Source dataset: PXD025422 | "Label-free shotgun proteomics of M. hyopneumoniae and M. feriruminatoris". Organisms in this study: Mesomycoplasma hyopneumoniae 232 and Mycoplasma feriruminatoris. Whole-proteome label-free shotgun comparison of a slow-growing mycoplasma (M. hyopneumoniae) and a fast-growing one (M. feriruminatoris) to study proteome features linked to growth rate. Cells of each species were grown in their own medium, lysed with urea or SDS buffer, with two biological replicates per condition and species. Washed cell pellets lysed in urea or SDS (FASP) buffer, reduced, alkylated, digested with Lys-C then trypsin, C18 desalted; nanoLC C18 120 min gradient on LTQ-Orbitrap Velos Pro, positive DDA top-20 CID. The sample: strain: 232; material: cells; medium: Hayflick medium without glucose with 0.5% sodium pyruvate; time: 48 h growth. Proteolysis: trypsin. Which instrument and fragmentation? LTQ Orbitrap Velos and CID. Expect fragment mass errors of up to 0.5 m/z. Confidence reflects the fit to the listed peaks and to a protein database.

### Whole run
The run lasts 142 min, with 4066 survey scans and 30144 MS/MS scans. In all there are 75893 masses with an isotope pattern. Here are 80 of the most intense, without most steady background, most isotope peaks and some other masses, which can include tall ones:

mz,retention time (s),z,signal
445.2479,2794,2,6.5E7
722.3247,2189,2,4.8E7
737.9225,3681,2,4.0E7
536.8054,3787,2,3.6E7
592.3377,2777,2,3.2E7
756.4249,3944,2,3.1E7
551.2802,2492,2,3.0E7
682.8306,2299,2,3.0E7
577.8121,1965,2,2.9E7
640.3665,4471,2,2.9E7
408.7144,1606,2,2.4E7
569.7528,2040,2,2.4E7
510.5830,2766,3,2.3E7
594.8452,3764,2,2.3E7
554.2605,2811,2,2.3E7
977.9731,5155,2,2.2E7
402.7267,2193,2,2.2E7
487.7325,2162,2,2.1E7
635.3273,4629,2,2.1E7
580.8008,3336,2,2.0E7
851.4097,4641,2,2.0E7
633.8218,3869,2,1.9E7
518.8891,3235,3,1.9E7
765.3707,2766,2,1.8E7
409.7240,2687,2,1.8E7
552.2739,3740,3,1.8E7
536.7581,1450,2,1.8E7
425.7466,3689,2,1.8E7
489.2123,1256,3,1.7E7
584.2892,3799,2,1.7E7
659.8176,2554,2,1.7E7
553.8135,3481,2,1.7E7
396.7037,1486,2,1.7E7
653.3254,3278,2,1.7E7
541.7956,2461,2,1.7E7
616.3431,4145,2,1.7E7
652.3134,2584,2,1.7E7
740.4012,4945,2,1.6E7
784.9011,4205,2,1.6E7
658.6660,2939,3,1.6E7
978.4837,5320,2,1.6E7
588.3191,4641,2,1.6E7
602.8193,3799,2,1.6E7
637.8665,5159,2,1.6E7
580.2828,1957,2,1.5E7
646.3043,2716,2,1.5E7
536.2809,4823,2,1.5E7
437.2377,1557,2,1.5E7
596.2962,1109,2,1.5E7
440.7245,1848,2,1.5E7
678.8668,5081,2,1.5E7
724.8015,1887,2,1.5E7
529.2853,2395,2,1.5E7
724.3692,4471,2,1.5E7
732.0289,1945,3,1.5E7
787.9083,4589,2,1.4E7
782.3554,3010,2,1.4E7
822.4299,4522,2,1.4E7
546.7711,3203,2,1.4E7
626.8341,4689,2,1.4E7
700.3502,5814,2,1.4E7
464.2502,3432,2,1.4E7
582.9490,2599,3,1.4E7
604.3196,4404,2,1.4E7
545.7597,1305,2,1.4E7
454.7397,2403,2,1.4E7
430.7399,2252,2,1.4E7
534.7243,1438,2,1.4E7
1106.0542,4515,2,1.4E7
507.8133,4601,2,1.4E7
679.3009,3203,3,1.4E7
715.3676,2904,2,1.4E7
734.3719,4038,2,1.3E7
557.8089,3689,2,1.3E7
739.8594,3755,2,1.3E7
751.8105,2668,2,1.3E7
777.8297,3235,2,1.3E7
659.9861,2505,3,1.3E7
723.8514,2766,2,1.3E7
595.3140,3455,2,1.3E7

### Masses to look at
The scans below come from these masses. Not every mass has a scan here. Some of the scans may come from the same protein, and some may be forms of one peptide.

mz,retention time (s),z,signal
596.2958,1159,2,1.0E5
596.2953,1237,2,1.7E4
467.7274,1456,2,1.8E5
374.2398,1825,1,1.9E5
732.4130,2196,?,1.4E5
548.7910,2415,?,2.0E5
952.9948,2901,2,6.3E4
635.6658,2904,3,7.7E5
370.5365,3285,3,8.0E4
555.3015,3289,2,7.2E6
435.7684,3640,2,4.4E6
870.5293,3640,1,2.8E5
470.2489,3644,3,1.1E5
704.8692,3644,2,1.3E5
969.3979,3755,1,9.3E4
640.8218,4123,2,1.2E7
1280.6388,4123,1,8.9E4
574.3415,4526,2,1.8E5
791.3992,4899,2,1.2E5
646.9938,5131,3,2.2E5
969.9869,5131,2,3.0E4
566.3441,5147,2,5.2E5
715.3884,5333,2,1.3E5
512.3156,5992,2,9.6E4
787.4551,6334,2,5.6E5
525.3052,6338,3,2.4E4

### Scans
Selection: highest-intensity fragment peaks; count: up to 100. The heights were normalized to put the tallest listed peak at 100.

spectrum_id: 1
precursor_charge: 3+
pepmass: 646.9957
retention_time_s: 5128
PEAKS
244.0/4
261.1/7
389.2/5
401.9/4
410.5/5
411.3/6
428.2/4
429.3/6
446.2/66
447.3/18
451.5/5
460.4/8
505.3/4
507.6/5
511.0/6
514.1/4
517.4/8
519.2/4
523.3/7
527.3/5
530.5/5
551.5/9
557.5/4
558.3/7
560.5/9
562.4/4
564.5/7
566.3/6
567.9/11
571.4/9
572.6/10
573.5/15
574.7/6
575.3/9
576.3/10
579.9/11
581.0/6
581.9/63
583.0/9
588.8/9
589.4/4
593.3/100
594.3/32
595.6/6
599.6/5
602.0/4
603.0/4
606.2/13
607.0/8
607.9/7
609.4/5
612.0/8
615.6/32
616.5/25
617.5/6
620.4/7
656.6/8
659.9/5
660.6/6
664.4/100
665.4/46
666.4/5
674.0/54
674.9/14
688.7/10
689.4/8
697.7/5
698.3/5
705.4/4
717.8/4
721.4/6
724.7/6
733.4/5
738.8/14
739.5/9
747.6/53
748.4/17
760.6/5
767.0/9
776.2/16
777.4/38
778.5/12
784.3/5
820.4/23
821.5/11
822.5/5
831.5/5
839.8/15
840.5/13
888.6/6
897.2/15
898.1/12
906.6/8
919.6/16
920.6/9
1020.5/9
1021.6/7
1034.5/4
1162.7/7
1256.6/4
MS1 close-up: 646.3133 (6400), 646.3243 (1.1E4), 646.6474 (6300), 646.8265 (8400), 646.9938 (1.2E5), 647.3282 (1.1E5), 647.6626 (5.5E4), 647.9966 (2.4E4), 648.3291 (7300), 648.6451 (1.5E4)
Best hit: SNRFESVVNELAFGQNK
Confidence: secure, 99%
Also possible: none found
Protein: Sugar ABC transporter permease protein (mhp626, Q5ZZT1, Mesomycoplasma hyopneumoniae)
What each peak is: y6 (664.4), y5 (593.3), y4 (446.2), b10^2 (581.9), b12^2 (674.0), b13^2 (747.6), y6+i (665.4), y7 (777.4), y5+i (594.3), b7 (820.4), y4+i (447.3), b8 (919.6), b14^2 (776.2), b16^2 (897.2), b15^2 (839.8), y7+i (778.5), b7+i (821.5), y5-NH3 (576.3), b14-H2O^2 (767.0), b8+i (920.6), y10^2 (560.5), y9 (1020.5), y5-H2O (575.3), b8^2 (460.4), y8 (906.6), b9^2 (517.4), y9+i (1021.6), y2 (261.1), b6 (721.4), y3 (389.2), b4 (505.3), y4-H2O (428.2)

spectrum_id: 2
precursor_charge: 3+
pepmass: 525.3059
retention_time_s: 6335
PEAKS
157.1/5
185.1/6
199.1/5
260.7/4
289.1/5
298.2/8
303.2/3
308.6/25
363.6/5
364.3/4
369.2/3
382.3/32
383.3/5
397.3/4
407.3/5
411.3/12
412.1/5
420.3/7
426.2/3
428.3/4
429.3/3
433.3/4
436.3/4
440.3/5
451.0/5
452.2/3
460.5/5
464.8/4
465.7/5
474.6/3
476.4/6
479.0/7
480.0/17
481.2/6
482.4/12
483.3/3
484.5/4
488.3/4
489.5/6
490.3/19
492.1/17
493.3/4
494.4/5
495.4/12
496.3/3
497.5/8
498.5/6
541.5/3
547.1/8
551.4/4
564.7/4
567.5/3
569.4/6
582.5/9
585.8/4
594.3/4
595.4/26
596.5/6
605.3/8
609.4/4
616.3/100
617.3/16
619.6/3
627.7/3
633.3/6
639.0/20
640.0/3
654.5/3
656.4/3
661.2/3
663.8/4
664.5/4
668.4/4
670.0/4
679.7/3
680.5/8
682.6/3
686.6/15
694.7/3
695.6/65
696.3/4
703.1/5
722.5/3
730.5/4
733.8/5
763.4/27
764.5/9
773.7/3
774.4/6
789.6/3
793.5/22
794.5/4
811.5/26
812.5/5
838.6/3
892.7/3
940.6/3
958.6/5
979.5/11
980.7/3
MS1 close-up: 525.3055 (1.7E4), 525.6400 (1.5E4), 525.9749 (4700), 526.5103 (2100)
Best hit: AILIALSEFPVMAAK
Confidence: secure, 99%
Also possible: none found
Protein: Dihydrolipoamide acetyltransferase (aceF, Q600F2, Mesomycoplasma hyopneumoniae)
What each peak is: y6 (616.3), y13^2 (695.6), y7^2 (382.3), y7 (763.4), b8 (811.5), b6 (595.4), y6^2 (308.6), b8-H2O (793.5), y12^2 (639.0), y9^2 (490.3), b9^2 (480.0), y6+i (617.3), y13-H2O^2 (686.6), b5 (482.4), b4 (411.3), y9 (979.5), y11^2 (582.5), y7+i (764.5), b3 (298.2), y4 (420.3), b6+i (596.5), b2 (185.1), b9 (958.6), a2 (157.1), y3 (289.1), b8+i (812.5), b4+i (412.1), b8-H2O+i (794.5), b5+i (483.3), y9+i (980.7)

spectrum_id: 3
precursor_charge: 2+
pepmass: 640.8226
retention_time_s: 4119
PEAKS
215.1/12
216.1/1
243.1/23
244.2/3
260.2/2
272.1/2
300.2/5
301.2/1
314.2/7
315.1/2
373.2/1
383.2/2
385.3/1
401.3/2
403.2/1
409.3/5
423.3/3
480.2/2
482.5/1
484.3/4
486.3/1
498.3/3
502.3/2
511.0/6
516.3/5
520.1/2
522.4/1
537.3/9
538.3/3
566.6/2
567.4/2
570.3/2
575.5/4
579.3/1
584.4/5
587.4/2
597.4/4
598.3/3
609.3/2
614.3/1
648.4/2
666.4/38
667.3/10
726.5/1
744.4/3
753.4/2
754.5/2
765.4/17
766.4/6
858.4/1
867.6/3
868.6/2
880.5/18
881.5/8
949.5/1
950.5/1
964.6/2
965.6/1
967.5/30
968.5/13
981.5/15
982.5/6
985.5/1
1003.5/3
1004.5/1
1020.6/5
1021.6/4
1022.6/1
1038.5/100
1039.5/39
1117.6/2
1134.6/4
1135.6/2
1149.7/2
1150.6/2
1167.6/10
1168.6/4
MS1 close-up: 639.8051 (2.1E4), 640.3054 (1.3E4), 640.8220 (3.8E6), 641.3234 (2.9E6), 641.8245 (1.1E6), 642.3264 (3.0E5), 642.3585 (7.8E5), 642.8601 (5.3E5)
Best hit: IEASDVENYIK
Confidence: secure, 99%
Also possible: none found
Protein: Dihydrolipoamide acetyltransferase (aceF, Q600F2, Mesomycoplasma hyopneumoniae)
What each peak is: y9 (1038.5), y9+i (1039.5), y5 (666.4), y8 (967.5), b2 (243.1), y7 (880.5), y6 (765.4), y8+i (968.5), a2 (215.1), y10 (1167.6), y5+i (667.3), y4 (537.3), y7+i (881.5), b3 (314.2), y6+i (766.4), y10^2 (584.4), b5 (516.3), y9-H2O (1020.6), y10+i (1168.6), y8^2 (484.3), b10 (1134.6), b6-H2O (597.4), y4+i (538.3), b5-H2O (498.3), b7 (744.4), b9-H2O (1003.5), y3 (423.3), a6 (587.4), y10-NH3 (1150.6), b10+i (1135.6), b8 (858.4)

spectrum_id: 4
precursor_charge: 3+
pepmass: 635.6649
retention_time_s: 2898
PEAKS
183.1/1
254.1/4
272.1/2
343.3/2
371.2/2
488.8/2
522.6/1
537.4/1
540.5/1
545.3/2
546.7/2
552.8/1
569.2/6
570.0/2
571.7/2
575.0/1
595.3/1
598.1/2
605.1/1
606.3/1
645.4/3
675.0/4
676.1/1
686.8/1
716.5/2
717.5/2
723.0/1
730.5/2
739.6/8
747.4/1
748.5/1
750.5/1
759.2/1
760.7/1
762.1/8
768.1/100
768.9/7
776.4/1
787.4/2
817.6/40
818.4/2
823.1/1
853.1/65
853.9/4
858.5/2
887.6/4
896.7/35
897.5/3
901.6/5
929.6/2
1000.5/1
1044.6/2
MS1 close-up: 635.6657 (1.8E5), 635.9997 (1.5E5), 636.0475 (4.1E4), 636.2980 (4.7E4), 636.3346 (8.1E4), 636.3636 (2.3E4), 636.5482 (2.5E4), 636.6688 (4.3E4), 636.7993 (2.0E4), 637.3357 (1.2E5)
Best hit: ISAVGENPHAAAAAGINVDK
Confidence: secure, 99%
Also possible: none found
Protein: Sugar ABC transporter permease protein (mhp626, Q5ZZT1, Mesomycoplasma hyopneumoniae)
What each peak is: y16^2 (768.1), y18^2 (853.1), y17^2 (817.6), y19^2 (896.7), y15^2 (739.6), b3-H2O (254.1), y14^2 (675.0), y6 (645.4), y7 (716.5), y8 (787.4), b4 (371.2), y10 (929.6)

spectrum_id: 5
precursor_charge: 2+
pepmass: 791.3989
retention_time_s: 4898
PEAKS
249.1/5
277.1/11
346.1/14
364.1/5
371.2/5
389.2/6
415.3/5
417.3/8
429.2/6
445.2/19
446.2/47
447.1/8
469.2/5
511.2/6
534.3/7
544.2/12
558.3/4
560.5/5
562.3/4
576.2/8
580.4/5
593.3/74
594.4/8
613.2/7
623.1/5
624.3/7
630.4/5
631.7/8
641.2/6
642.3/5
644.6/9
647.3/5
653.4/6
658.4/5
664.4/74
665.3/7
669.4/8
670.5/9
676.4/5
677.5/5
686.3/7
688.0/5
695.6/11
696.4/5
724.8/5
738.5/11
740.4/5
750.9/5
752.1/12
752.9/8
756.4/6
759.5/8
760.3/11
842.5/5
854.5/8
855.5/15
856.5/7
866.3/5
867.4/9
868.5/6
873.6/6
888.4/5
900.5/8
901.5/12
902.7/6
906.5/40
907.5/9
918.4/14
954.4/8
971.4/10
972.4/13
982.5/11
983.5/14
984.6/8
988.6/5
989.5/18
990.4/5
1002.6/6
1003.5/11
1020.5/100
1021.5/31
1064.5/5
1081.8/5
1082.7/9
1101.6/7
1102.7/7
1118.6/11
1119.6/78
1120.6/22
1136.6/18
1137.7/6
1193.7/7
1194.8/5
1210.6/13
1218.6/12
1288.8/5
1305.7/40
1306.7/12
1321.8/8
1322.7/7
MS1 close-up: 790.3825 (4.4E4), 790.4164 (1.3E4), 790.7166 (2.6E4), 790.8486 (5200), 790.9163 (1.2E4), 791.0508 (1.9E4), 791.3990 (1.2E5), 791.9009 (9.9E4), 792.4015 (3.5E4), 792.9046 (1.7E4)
Against scan 1, this peptide measures about 357.18 Da lighter. Recurring here: that scan's y4, y5, y6, y8 and y9. Shifted by that mass: scan 1's b6 to 364.1 (b3 here), b8 to 562.3 (b5 here).
Best hit: FESVVNELAFGQNK
Confidence: secure, 99%
Also possible: none found
Protein: Sugar ABC transporter permease protein (mhp626, Q5ZZT1, Mesomycoplasma hyopneumoniae)
What each peak is: y9 (1020.5), y10 (1119.6), y6 (664.4), y5 (593.3), y4 (446.2), y8 (906.5), y12 (1305.7), y9+i (1021.5), y10+i (1120.6), b4-H2O (445.2), b10 (1136.6), b9 (989.5), b8 (918.4), b3-H2O (346.1), b9-NH3 (972.4), y11 (1218.6), b8-NH3 (901.5), y12+i (1306.7), b2 (277.1), y7-NH3 (760.3), y9-NH3 (1003.5), b10-H2O (1118.6), y8+i (907.5), y5+i (594.4), y4+i (447.1), b12 (1321.8), y5-NH3 (576.2), b8-H2O (900.5), y6+i (665.3), b12+i (1322.7), b11 (1193.7), a5 (534.3), y10-H2O (1101.6), y9-H2O (1002.6), y4-NH3 (429.2), y12^2 (653.4), b10+i (1137.7), b8-NH3+i (902.7), b9+i (990.4), y6-NH3 (647.3), b11+i (1194.8), y3-H2O (371.2), a2 (249.1), y8-H2O (888.4), b6-H2O (658.4), b3 (364.1), b6 (676.4), b5 (562.3)

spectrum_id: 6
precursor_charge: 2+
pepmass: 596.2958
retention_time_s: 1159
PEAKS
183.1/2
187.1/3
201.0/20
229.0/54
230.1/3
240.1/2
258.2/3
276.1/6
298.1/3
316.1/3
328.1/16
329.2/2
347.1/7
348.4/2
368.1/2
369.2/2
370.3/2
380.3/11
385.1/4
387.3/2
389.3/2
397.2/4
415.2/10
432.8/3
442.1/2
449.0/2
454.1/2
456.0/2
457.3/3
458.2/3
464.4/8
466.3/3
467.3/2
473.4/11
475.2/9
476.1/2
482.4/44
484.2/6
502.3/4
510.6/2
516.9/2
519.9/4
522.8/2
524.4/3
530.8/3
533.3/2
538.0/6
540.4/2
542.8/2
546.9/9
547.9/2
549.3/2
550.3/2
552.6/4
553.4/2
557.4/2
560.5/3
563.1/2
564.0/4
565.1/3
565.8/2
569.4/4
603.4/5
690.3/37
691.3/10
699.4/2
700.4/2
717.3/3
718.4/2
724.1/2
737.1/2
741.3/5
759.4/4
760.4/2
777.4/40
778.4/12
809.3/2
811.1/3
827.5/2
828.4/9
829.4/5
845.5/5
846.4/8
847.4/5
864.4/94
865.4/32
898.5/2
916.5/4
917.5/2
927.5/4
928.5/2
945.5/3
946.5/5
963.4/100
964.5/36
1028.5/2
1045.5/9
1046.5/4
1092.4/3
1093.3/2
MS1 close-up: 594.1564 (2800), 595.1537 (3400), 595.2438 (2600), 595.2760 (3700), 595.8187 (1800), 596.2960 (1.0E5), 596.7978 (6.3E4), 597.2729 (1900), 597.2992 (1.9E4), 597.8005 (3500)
Best hit: VEVSSSQQAEK
Confidence: secure, 99%
Also possible: none found
Protein: Dihydrolipoamide acetyltransferase (aceF, Q600F2, Mesomycoplasma hyopneumoniae)
What each peak is: y9 (963.4), y8 (864.4), b2 (229.0), y9^2 (482.4), y7 (777.4), y6 (690.3), y9+i (964.5), y8+i (865.4), a2 (201.0), b3 (328.1), y7+i (778.4), y7-H2O^2 (380.3), y9-H2O^2 (473.4), y6+i (691.3), b4 (415.2), y4 (475.2), b10 (1045.5), y10^2 (546.9), b8-NH3 (828.4), y8-H2O (846.4), y3 (347.1), b5-H2O (484.2), y2 (276.1), b8 (845.5), y5 (603.4), y9-NH3 (946.5), b8-NH3+i (829.4), b10+i (1046.5), b9 (916.5), b4-H2O (397.2), y7-H2O (759.4), b5 (502.3), b7 (717.3), y2-H2O (258.2), y10 (1092.4), b9+i (917.5), b9-H2O (898.5), y4+i (476.1), b7+i (718.4), y10+i (1093.3)

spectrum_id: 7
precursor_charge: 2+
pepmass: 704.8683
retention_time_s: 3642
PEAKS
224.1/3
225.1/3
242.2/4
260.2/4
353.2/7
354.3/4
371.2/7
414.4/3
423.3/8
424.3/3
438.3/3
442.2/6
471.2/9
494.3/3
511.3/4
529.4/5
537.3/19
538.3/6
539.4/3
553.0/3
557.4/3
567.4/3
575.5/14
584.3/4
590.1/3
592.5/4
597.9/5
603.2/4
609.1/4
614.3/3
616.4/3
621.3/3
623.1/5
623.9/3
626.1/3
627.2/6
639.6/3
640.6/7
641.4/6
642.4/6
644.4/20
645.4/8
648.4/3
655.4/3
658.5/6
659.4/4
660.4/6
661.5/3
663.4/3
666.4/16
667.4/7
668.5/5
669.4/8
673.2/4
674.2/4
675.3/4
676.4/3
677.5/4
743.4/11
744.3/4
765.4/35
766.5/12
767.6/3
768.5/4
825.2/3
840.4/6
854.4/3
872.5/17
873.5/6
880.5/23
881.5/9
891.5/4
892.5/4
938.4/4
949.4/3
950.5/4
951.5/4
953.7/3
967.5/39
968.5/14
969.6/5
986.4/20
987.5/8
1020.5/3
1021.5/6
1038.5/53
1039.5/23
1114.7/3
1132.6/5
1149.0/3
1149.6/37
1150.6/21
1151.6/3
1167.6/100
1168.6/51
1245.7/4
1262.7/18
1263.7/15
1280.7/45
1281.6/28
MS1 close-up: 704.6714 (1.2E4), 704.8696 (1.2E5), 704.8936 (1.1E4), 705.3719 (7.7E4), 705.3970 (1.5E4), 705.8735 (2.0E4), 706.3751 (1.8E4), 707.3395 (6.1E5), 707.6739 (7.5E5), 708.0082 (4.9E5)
Compared with scan 3, the neutral mass is about 128.09 Da heavier. Shared peaks include that scan's y3, y4, y5, y6, y7, y8, y9 and y10. Shifted by that mass: that scan's b2 to 371.2 (b3 here), b3 to 442.2 (b4 here), b5 to 644.4 (b6 here), b7 to 872.5 (b8 here), b8 to 986.4 (b9 here).
Best hit: KIEASDVENYIK
Confidence: secure, 99%
Also possible: none found
Protein: Dihydrolipoamide acetyltransferase (aceF, Q600F2, Mesomycoplasma hyopneumoniae)
What each peak is: y10 (1167.6), y9 (1038.5), y10+i (1168.6), y11 (1280.7), y8 (967.5), b10 (1149.6), y6 (765.4), y11+i (1281.6), y9+i (1039.5), y7 (880.5), b10+i (1150.6), b6 (644.4), b9 (986.4), y4 (537.3), b11 (1262.7), b8 (872.5), y5 (666.4), b11+i (1263.7), b10^2 or y10-H2O^2 (575.5), y6+i (766.5), b7 (743.4), y7+i (881.5), b9+i (987.5), b6+i (645.4), y3 (423.3), y5+i (667.4), b3-H2O (353.2), b3 (371.2), b8+i (873.5), b6-NH3 (627.2), b4 (442.2), y9-NH3 (1021.5), y4+i (538.3), b5 (529.4), b10-NH3 (1132.6), b11-NH3 (1245.7), y8-NH3 (950.5), b7+i (744.3), b5-H2O (511.3), y2 (260.2), y5-H2O (648.4), b8-H2O (854.4), b2-NH3 (225.1), y9-H2O (1020.5), a6 (616.4)

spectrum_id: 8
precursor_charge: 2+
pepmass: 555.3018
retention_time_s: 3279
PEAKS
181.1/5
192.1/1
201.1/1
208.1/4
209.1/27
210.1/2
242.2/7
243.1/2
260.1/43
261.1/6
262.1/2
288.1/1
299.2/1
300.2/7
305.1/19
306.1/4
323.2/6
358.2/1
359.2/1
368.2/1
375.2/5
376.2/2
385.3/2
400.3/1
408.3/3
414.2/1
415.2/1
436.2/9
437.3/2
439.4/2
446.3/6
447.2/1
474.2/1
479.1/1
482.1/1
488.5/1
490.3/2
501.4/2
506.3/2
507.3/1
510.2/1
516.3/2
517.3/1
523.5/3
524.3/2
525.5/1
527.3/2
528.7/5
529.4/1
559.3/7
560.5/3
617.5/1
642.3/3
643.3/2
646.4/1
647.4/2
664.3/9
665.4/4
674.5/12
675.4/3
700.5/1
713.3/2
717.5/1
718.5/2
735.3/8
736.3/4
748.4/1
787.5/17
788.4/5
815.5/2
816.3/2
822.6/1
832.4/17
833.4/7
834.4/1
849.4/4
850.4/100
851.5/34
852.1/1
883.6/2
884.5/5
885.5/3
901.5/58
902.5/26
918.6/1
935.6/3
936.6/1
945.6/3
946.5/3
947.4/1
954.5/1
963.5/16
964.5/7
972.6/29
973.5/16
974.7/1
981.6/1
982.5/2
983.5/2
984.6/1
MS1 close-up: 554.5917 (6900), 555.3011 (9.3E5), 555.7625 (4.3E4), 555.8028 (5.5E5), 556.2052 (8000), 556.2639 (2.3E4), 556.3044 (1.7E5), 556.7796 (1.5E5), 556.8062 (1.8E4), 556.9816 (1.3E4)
Best hit: HANIDLADLK
Confidence: secure, 99%
Also possible: none found
Protein: Dihydrolipoamide acetyltransferase (aceF, Q600F2, Mesomycoplasma hyopneumoniae)
What each peak is: b8 (850.4), y8 (901.5), y2 (260.1), b8+i (851.5), y9 (972.6), b2 (209.1), y8+i (902.5), b3-H2O (305.1), y7 (787.5), b8-H2O (832.4), y9+i (973.5), b9 (963.5), y6 (674.5), b4 (436.2), b6 (664.3), b7 (735.3), y2-H2O (242.2), b9+i (964.5), y5 (559.3), b3 (323.2), y4 (446.3), y3 (375.2), a2 (181.1), y7+i (788.4), y8-NH3 (884.5), b6+i (665.4), b7+i (736.3), a4 (408.3), y5+i (560.5), y6+i (675.4), b9-H2O (945.6), y8-NH3+i (885.5), b4+i (437.3), y3+i (376.2), y4+i (447.2)

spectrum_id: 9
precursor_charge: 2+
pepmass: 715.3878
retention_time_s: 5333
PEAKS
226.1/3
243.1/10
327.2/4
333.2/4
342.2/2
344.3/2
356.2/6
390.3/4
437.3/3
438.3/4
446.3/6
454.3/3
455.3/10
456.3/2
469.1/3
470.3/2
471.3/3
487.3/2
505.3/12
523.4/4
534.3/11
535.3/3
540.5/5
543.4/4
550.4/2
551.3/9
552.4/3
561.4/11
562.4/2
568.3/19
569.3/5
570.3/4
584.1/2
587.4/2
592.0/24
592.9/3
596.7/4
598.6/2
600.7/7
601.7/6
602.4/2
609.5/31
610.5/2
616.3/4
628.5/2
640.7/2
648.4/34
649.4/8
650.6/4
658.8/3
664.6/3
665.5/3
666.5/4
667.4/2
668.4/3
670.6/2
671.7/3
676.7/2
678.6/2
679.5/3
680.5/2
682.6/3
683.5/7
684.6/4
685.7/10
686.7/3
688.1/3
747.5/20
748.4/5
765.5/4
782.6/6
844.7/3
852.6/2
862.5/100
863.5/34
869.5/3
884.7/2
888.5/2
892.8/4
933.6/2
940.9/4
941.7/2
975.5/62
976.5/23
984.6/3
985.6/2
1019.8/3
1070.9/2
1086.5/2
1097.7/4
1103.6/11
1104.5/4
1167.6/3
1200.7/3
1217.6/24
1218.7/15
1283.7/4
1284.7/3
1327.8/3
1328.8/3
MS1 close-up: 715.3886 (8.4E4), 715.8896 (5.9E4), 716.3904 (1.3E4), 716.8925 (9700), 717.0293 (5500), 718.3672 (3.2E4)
Best hit: LVNQIDVSDLWK
Confidence: secure, 99%
Also possible: none found
Protein: Dihydrolipoamide acetyltransferase (aceF, Q600F2, Mesomycoplasma hyopneumoniae)
What each peak is: y7 (862.5), y8 (975.5), y5 (648.4), y7+i (863.5), y10^2 (609.5), y10 (1217.6), y8+i (976.5), y6 (747.5), b5 (568.3), y10+i (1218.7), y9 (1103.6), y4 (561.4), b4 (455.3), b5-NH3 (551.3), y5+i (649.4), b6 (683.5), b7 (782.6), y3 (446.3), a5 (540.5), y6+i (748.4), b5+i (569.3), y2 (333.2), b6-NH3 (666.5), b7-NH3 (765.5), b4-NH3 (438.3), b3 (327.2), b10 (1097.7), y9+i (1104.5), b11 (1283.7), b9 (984.6), b4-H2O (437.3), b8 (869.5), b11+i (1284.7), y10-NH3 (1200.7), y4+i (562.4), b8-NH3 (852.6), b4+i (456.3), b5-H2O (550.4), b9+i (985.6), b6-NH3+i (667.4)

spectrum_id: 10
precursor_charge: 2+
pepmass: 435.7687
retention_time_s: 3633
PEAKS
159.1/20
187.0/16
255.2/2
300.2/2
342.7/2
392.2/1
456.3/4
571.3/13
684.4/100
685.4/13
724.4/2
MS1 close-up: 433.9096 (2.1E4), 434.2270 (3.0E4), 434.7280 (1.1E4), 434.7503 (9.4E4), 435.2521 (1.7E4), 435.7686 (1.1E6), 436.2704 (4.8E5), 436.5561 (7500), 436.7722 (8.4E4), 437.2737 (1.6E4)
Best hit: SVLDPVLK
Confidence: secure, 99%
Also possible: none found
Protein: Dihydrolipoamide acetyltransferase (aceF, Q600F2, Mesomycoplasma hyopneumoniae)
What each peak is: y6 (684.4), a2 (159.1), b2 (187.0), y5 (571.3), y6+i (685.4), y4 (456.3), b3 (300.2), b7 (724.4)

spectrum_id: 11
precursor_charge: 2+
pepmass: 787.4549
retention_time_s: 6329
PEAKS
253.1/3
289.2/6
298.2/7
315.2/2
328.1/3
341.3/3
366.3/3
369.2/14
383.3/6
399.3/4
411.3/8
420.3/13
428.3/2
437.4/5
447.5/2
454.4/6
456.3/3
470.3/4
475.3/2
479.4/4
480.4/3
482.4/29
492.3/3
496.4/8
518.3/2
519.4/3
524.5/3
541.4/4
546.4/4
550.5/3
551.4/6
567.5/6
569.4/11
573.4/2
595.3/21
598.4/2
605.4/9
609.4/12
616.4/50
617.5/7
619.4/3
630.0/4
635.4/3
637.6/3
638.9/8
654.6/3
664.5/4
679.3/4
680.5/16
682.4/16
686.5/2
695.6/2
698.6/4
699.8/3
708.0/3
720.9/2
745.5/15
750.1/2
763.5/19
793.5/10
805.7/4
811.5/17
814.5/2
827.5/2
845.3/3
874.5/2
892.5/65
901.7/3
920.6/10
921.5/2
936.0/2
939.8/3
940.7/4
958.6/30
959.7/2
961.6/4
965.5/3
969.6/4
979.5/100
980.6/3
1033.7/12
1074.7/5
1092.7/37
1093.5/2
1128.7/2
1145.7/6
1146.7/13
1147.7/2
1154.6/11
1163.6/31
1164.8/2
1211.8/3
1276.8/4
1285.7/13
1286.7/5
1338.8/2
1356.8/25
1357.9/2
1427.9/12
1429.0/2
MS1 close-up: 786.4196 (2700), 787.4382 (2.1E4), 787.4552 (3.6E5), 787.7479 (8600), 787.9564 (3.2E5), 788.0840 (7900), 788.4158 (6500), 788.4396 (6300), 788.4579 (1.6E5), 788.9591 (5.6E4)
Same neutral mass as scan 2, in a different charge state and at about the same time. Shared peaks include that scan's b9, y3, y4, y6, y7, y9, y12^2 and y13^2.
Best hit: AILIALSEFPVMAAK
Confidence: secure, 99%
Also possible: none found
Protein: Dihydrolipoamide acetyltransferase (aceF, Q600F2, Mesomycoplasma hyopneumoniae)
What each peak is: y9 (979.5), y8 (892.5), y6 (616.4), y10 (1092.7), y11 (1163.6), b9 (958.6), b5 (482.4), b13 (1356.8), b6 (595.3), y7 (763.5), b8 (811.5), b7 (682.4), y11-NH3 (1146.7), y4 (420.3), b12 (1285.7), b14 (1427.9), b11 (1154.6), b8-H2O (793.5), b4 (411.3), y12^2 (638.9), b3 (298.2), y6+i (617.5), y3 (289.2), a4 (383.3), a5 (454.4), y11-H2O (1145.7), a6 (567.5), b12+i (1286.7), y10-H2O (1074.7), b7-H2O (664.5), y9-H2O (961.6), y12 (1276.8), y9+i (980.6), y5 (519.4), y10+i (1093.5), b14+i (1429.0), y13^2 (695.6), y11+i (1164.8), b9+i (959.7), y8-H2O (874.5), b13+i (1357.9), y11-NH3+i (1147.7), y6-H2O (598.4), b13-H2O (1338.8)

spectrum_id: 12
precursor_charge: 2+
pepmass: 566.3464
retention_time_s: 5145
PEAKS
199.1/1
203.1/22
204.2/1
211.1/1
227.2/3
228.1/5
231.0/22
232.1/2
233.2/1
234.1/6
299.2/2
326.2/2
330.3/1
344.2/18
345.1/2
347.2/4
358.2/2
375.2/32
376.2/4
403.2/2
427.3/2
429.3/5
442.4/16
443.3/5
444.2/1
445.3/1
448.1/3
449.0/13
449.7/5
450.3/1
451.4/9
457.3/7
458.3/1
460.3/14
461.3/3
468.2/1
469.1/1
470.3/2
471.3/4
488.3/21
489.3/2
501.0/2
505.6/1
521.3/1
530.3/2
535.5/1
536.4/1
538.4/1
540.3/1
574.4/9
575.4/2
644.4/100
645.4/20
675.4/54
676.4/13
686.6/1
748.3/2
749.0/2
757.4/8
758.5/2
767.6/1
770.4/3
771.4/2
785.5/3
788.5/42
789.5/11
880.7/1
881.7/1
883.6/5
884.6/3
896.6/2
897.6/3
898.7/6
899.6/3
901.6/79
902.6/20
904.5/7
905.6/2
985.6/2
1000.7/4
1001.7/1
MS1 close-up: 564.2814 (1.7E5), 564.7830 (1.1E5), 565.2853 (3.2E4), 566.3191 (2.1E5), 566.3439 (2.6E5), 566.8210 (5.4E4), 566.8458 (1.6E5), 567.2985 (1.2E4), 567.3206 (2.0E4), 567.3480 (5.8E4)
Best hit: MVILTNILSK
Confidence: secure, 99%
Also possible: none found
Protein: PTS EIIB type-2 domain-containing protein (mhp572, Q5ZZY5, Mesomycoplasma hyopneumoniae)
What each peak is: a6 (644.4), y8 (901.6), y6 (675.4), y7 (788.5), a2 (203.1), b2 (231.0), y8+i (902.6), b3 (344.2), y8-H2O^2 or y4-H2O (442.4), y4 (460.3), y6+i (676.4), y7+i (789.5), y5 (574.4), y8^2 (451.4), b4 (457.3), b8 (898.7), y2 (234.1), y8-H2O (883.6), a4 (429.3), y3 (347.2), y9 (1000.7), y7-H2O (770.4), b7 (785.5), b8+i (899.6), y4+i (461.3), y9^2 (501.0), y5+i (575.4), b4+i (458.3), y9+i (1001.7)

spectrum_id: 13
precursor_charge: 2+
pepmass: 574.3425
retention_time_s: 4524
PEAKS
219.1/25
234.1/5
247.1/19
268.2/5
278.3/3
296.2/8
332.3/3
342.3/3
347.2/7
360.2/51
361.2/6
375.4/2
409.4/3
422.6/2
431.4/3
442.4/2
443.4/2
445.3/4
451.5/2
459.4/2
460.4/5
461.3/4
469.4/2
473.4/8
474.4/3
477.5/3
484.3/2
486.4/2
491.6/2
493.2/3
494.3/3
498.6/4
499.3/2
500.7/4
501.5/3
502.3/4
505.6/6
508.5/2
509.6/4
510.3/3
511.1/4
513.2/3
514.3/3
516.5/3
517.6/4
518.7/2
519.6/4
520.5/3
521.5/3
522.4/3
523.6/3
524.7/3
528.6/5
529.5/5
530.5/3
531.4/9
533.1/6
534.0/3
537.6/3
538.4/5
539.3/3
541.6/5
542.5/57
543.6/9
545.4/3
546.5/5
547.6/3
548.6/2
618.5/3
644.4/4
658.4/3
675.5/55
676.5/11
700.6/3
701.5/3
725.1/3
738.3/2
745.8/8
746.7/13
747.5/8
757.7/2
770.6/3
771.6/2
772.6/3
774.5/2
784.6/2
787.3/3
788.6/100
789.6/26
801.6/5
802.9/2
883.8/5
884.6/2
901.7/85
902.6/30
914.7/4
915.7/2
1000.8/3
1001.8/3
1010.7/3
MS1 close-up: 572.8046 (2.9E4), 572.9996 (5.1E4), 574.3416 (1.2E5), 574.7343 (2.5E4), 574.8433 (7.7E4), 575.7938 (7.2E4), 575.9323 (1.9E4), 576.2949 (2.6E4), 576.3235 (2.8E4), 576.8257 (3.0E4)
Relative to scan 12, this peptide measures about 15.99 Da heavier. Shared peaks include that scan's y2, y3, y4, y6, y7, y8 and y9. Shifted by that mass: that scan's b2 to 247.1, b3 to 360.2, b4 to 473.4, b7 to 801.6, b8 to 914.7.
Best hit: M[+15.9949]VILTNILSK
Confidence: secure, 99%
Also possible: none found
Protein: PTS EIIB type-2 domain-containing protein (mhp572, Q5ZZY5, Mesomycoplasma hyopneumoniae)
What each peak is: y7 (788.6), y8 (901.7), y6 (675.5), b3 (360.2), y8+i (902.6), y7+i (789.6), a2 (219.1), b2 (247.1), y6+i (676.5), b4 (473.4), y3 (347.2), b3+i (361.2), b7 (801.6), y4 (460.4), y2 (234.1), b8 (914.7), y9 (1000.8), b4+i (474.4), a3 (332.3), y6-NH3 (658.4), b3-H2O (342.3), b8+i (915.7)

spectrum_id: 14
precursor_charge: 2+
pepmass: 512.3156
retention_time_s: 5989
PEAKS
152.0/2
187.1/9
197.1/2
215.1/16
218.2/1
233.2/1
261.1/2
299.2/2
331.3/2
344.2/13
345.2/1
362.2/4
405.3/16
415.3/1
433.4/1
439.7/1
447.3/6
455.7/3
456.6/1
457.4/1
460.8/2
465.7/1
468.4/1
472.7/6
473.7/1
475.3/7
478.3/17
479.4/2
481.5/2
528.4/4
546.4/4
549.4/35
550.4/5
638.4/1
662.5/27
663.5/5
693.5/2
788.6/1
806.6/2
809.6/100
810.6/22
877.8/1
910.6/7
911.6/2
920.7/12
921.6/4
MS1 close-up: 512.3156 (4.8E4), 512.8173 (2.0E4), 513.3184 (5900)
Best hit: LTFLAFIAK
Confidence: secure, 99%
Also possible: none found
Protein: Dihydrolipoamide acetyltransferase (aceF, Q600F2, Mesomycoplasma hyopneumoniae)
What each peak is: y7 (809.6), y5 (549.4), y6 (662.5), y7+i (810.6), y4 (478.3), b2 (215.1), y7^2 (405.3), b3-H2O (344.2), a2 (187.1), y8 (910.6), b4 (475.3), y5+i (550.4), y6+i (663.5), b3 (362.2), b5-H2O (528.4), b5 (546.4), y8+i (911.6), y4+i (479.4), y3 (331.3), y2 (218.2)

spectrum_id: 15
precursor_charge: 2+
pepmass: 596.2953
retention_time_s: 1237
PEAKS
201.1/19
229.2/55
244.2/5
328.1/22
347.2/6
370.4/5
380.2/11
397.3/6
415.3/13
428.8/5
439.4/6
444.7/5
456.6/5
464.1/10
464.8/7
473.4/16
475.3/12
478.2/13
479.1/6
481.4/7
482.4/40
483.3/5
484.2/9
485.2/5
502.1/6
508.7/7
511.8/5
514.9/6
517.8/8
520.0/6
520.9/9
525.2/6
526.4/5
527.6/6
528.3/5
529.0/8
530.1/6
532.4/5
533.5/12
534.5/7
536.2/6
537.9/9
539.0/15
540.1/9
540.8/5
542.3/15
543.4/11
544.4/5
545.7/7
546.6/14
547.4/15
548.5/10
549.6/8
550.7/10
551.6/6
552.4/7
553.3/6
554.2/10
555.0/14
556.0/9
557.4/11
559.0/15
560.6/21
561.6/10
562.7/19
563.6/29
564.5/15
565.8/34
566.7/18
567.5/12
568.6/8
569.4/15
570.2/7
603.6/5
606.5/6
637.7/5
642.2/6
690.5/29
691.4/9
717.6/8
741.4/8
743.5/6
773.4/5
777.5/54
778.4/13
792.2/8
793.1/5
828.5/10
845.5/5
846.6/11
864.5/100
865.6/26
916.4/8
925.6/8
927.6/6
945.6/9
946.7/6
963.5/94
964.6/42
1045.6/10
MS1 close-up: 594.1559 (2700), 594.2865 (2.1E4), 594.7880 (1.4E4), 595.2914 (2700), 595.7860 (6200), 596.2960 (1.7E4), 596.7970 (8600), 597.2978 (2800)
Same precursor as scan 6. Recurring here: scan 6's b10, y3, y4, y6, y7, y8, y9 and y9^2.
Best hit: VEVSSSQQAEK
Confidence: secure, 99%
Also possible: none found
Protein: Dihydrolipoamide acetyltransferase (aceF, Q600F2, Mesomycoplasma hyopneumoniae)
What each peak is: y8 (864.5), y9 (963.5), b2 (229.2), y7 (777.5), y9+i (964.6), y9^2 (482.4), y6 (690.5), y8+i (865.6), a2 (201.1), y7+i (778.4), b4 (415.3), y4 (475.3), b8-NH3 (828.5), b10 (1045.6), y6+i (691.4), b5-H2O (484.2), b9 (916.4), b4-H2O (397.3), y3 (347.2), b8 (845.5)

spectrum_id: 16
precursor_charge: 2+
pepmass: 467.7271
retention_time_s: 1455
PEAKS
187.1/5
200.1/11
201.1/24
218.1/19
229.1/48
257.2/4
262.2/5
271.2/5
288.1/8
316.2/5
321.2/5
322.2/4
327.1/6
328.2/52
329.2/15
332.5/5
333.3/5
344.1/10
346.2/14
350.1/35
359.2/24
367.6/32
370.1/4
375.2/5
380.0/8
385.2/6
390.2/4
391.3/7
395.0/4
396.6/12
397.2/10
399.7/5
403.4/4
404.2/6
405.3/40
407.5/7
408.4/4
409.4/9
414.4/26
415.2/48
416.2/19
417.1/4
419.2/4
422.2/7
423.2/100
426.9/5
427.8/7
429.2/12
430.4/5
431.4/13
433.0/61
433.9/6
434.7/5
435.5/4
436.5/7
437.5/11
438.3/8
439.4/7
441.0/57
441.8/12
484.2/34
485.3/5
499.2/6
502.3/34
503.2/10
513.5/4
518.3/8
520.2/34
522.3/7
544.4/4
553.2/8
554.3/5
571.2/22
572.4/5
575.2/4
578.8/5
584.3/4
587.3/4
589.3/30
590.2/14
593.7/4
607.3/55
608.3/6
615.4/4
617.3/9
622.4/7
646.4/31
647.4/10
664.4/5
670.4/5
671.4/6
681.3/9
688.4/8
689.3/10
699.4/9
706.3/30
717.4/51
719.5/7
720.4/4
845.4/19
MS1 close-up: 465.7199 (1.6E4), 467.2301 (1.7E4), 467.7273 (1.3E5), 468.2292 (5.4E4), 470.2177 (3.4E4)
Relative to scan 15, the neutral mass is about 257.14 Da lighter. The peaks in common include that scan's b2, b4 and b8. Shifted by that mass: scan 15's y4 to 218.1 (y2 here), y6 to 433.0 (y4 here), y7 to 520.2 (y5 here), y8 to 607.3 (y6 here), y9 to 706.3 (y7 here).
Best hit: VEVSSSQQA
Confidence: secure, 99%
Also possible: none found
Protein: Dihydrolipoamide acetyltransferase (aceF, Q600F2, Mesomycoplasma hyopneumoniae)
What each peak is: y4 (433.0), y6 (607.3), b3 (328.2), b7 (717.4), b2 (229.1), b4 (415.2), b5-H2O (484.2), y5 (520.2), b5 (502.3), y7 (706.3), b6 (589.3), a2 or y2-NH3 (201.1), b6-H2O (571.2), b8 (845.4), y2 (218.1), y3 (346.2), y2-H2O (200.1), y7-NH3 or a7 (689.3), b4-H2O (397.2), b7-H2O (699.4), y4+i (433.9), y6+i (608.3), b6-H2O+i (572.4), b5-H2O+i (485.3)

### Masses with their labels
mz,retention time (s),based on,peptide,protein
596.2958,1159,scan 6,VEVSSSQQAEK,aceF
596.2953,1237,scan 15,VEVSSSQQAEK,aceF
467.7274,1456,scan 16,VEVSSSQQA,aceF
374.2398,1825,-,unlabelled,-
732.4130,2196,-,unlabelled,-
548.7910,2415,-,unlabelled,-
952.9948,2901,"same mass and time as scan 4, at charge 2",ISAVGENPHAAAAAGINVDK,mhp626
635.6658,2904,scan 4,ISAVGENPHAAAAAGINVDK,mhp626
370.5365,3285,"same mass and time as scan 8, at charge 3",HANIDLADLK,aceF
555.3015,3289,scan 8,HANIDLADLK,aceF
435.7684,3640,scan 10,SVLDPVLK,aceF
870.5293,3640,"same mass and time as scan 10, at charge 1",SVLDPVLK,aceF
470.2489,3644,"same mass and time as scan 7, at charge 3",KIEASDVENYIK,aceF
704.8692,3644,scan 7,KIEASDVENYIK,aceF
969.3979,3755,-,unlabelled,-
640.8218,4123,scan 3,IEASDVENYIK,aceF
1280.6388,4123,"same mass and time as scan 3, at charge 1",IEASDVENYIK,aceF
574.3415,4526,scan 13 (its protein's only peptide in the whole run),M[+15.9949]VILTNILSK,mhp572 (rests on one peptide)
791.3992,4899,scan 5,FESVVNELAFGQNK,mhp626
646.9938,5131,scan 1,SNRFESVVNELAFGQNK,mhp626
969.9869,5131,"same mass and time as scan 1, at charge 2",SNRFESVVNELAFGQNK,mhp626
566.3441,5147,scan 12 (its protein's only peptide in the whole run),MVILTNILSK,mhp572 (rests on one peptide)
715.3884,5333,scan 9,LVNQIDVSDLWK,aceF
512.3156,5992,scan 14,LTFLAFIAK,aceF
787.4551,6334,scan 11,AILIALSEFPVMAAK,aceF
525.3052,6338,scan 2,AILIALSEFPVMAAK,aceF

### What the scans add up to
- Scans 1, 4 and 5: 3 peptides of Sugar ABC transporter permease protein (mhp626, Q5ZZT1, Mesomycoplasma hyopneumoniae). These scans cover residues 120-136 and 169-188 of its 303 residues.
- Scans 2, 3, 6, 7, 8, 9, 10, 11, 14, 15 and 16: 9 peptides of Dihydrolipoamide acetyltransferase (aceF, Q600F2, Mesomycoplasma hyopneumoniae). These scans cover residues 16-25, 30-41, 53-63, 104-115, 119-126 and 132-155 of its 306 residues.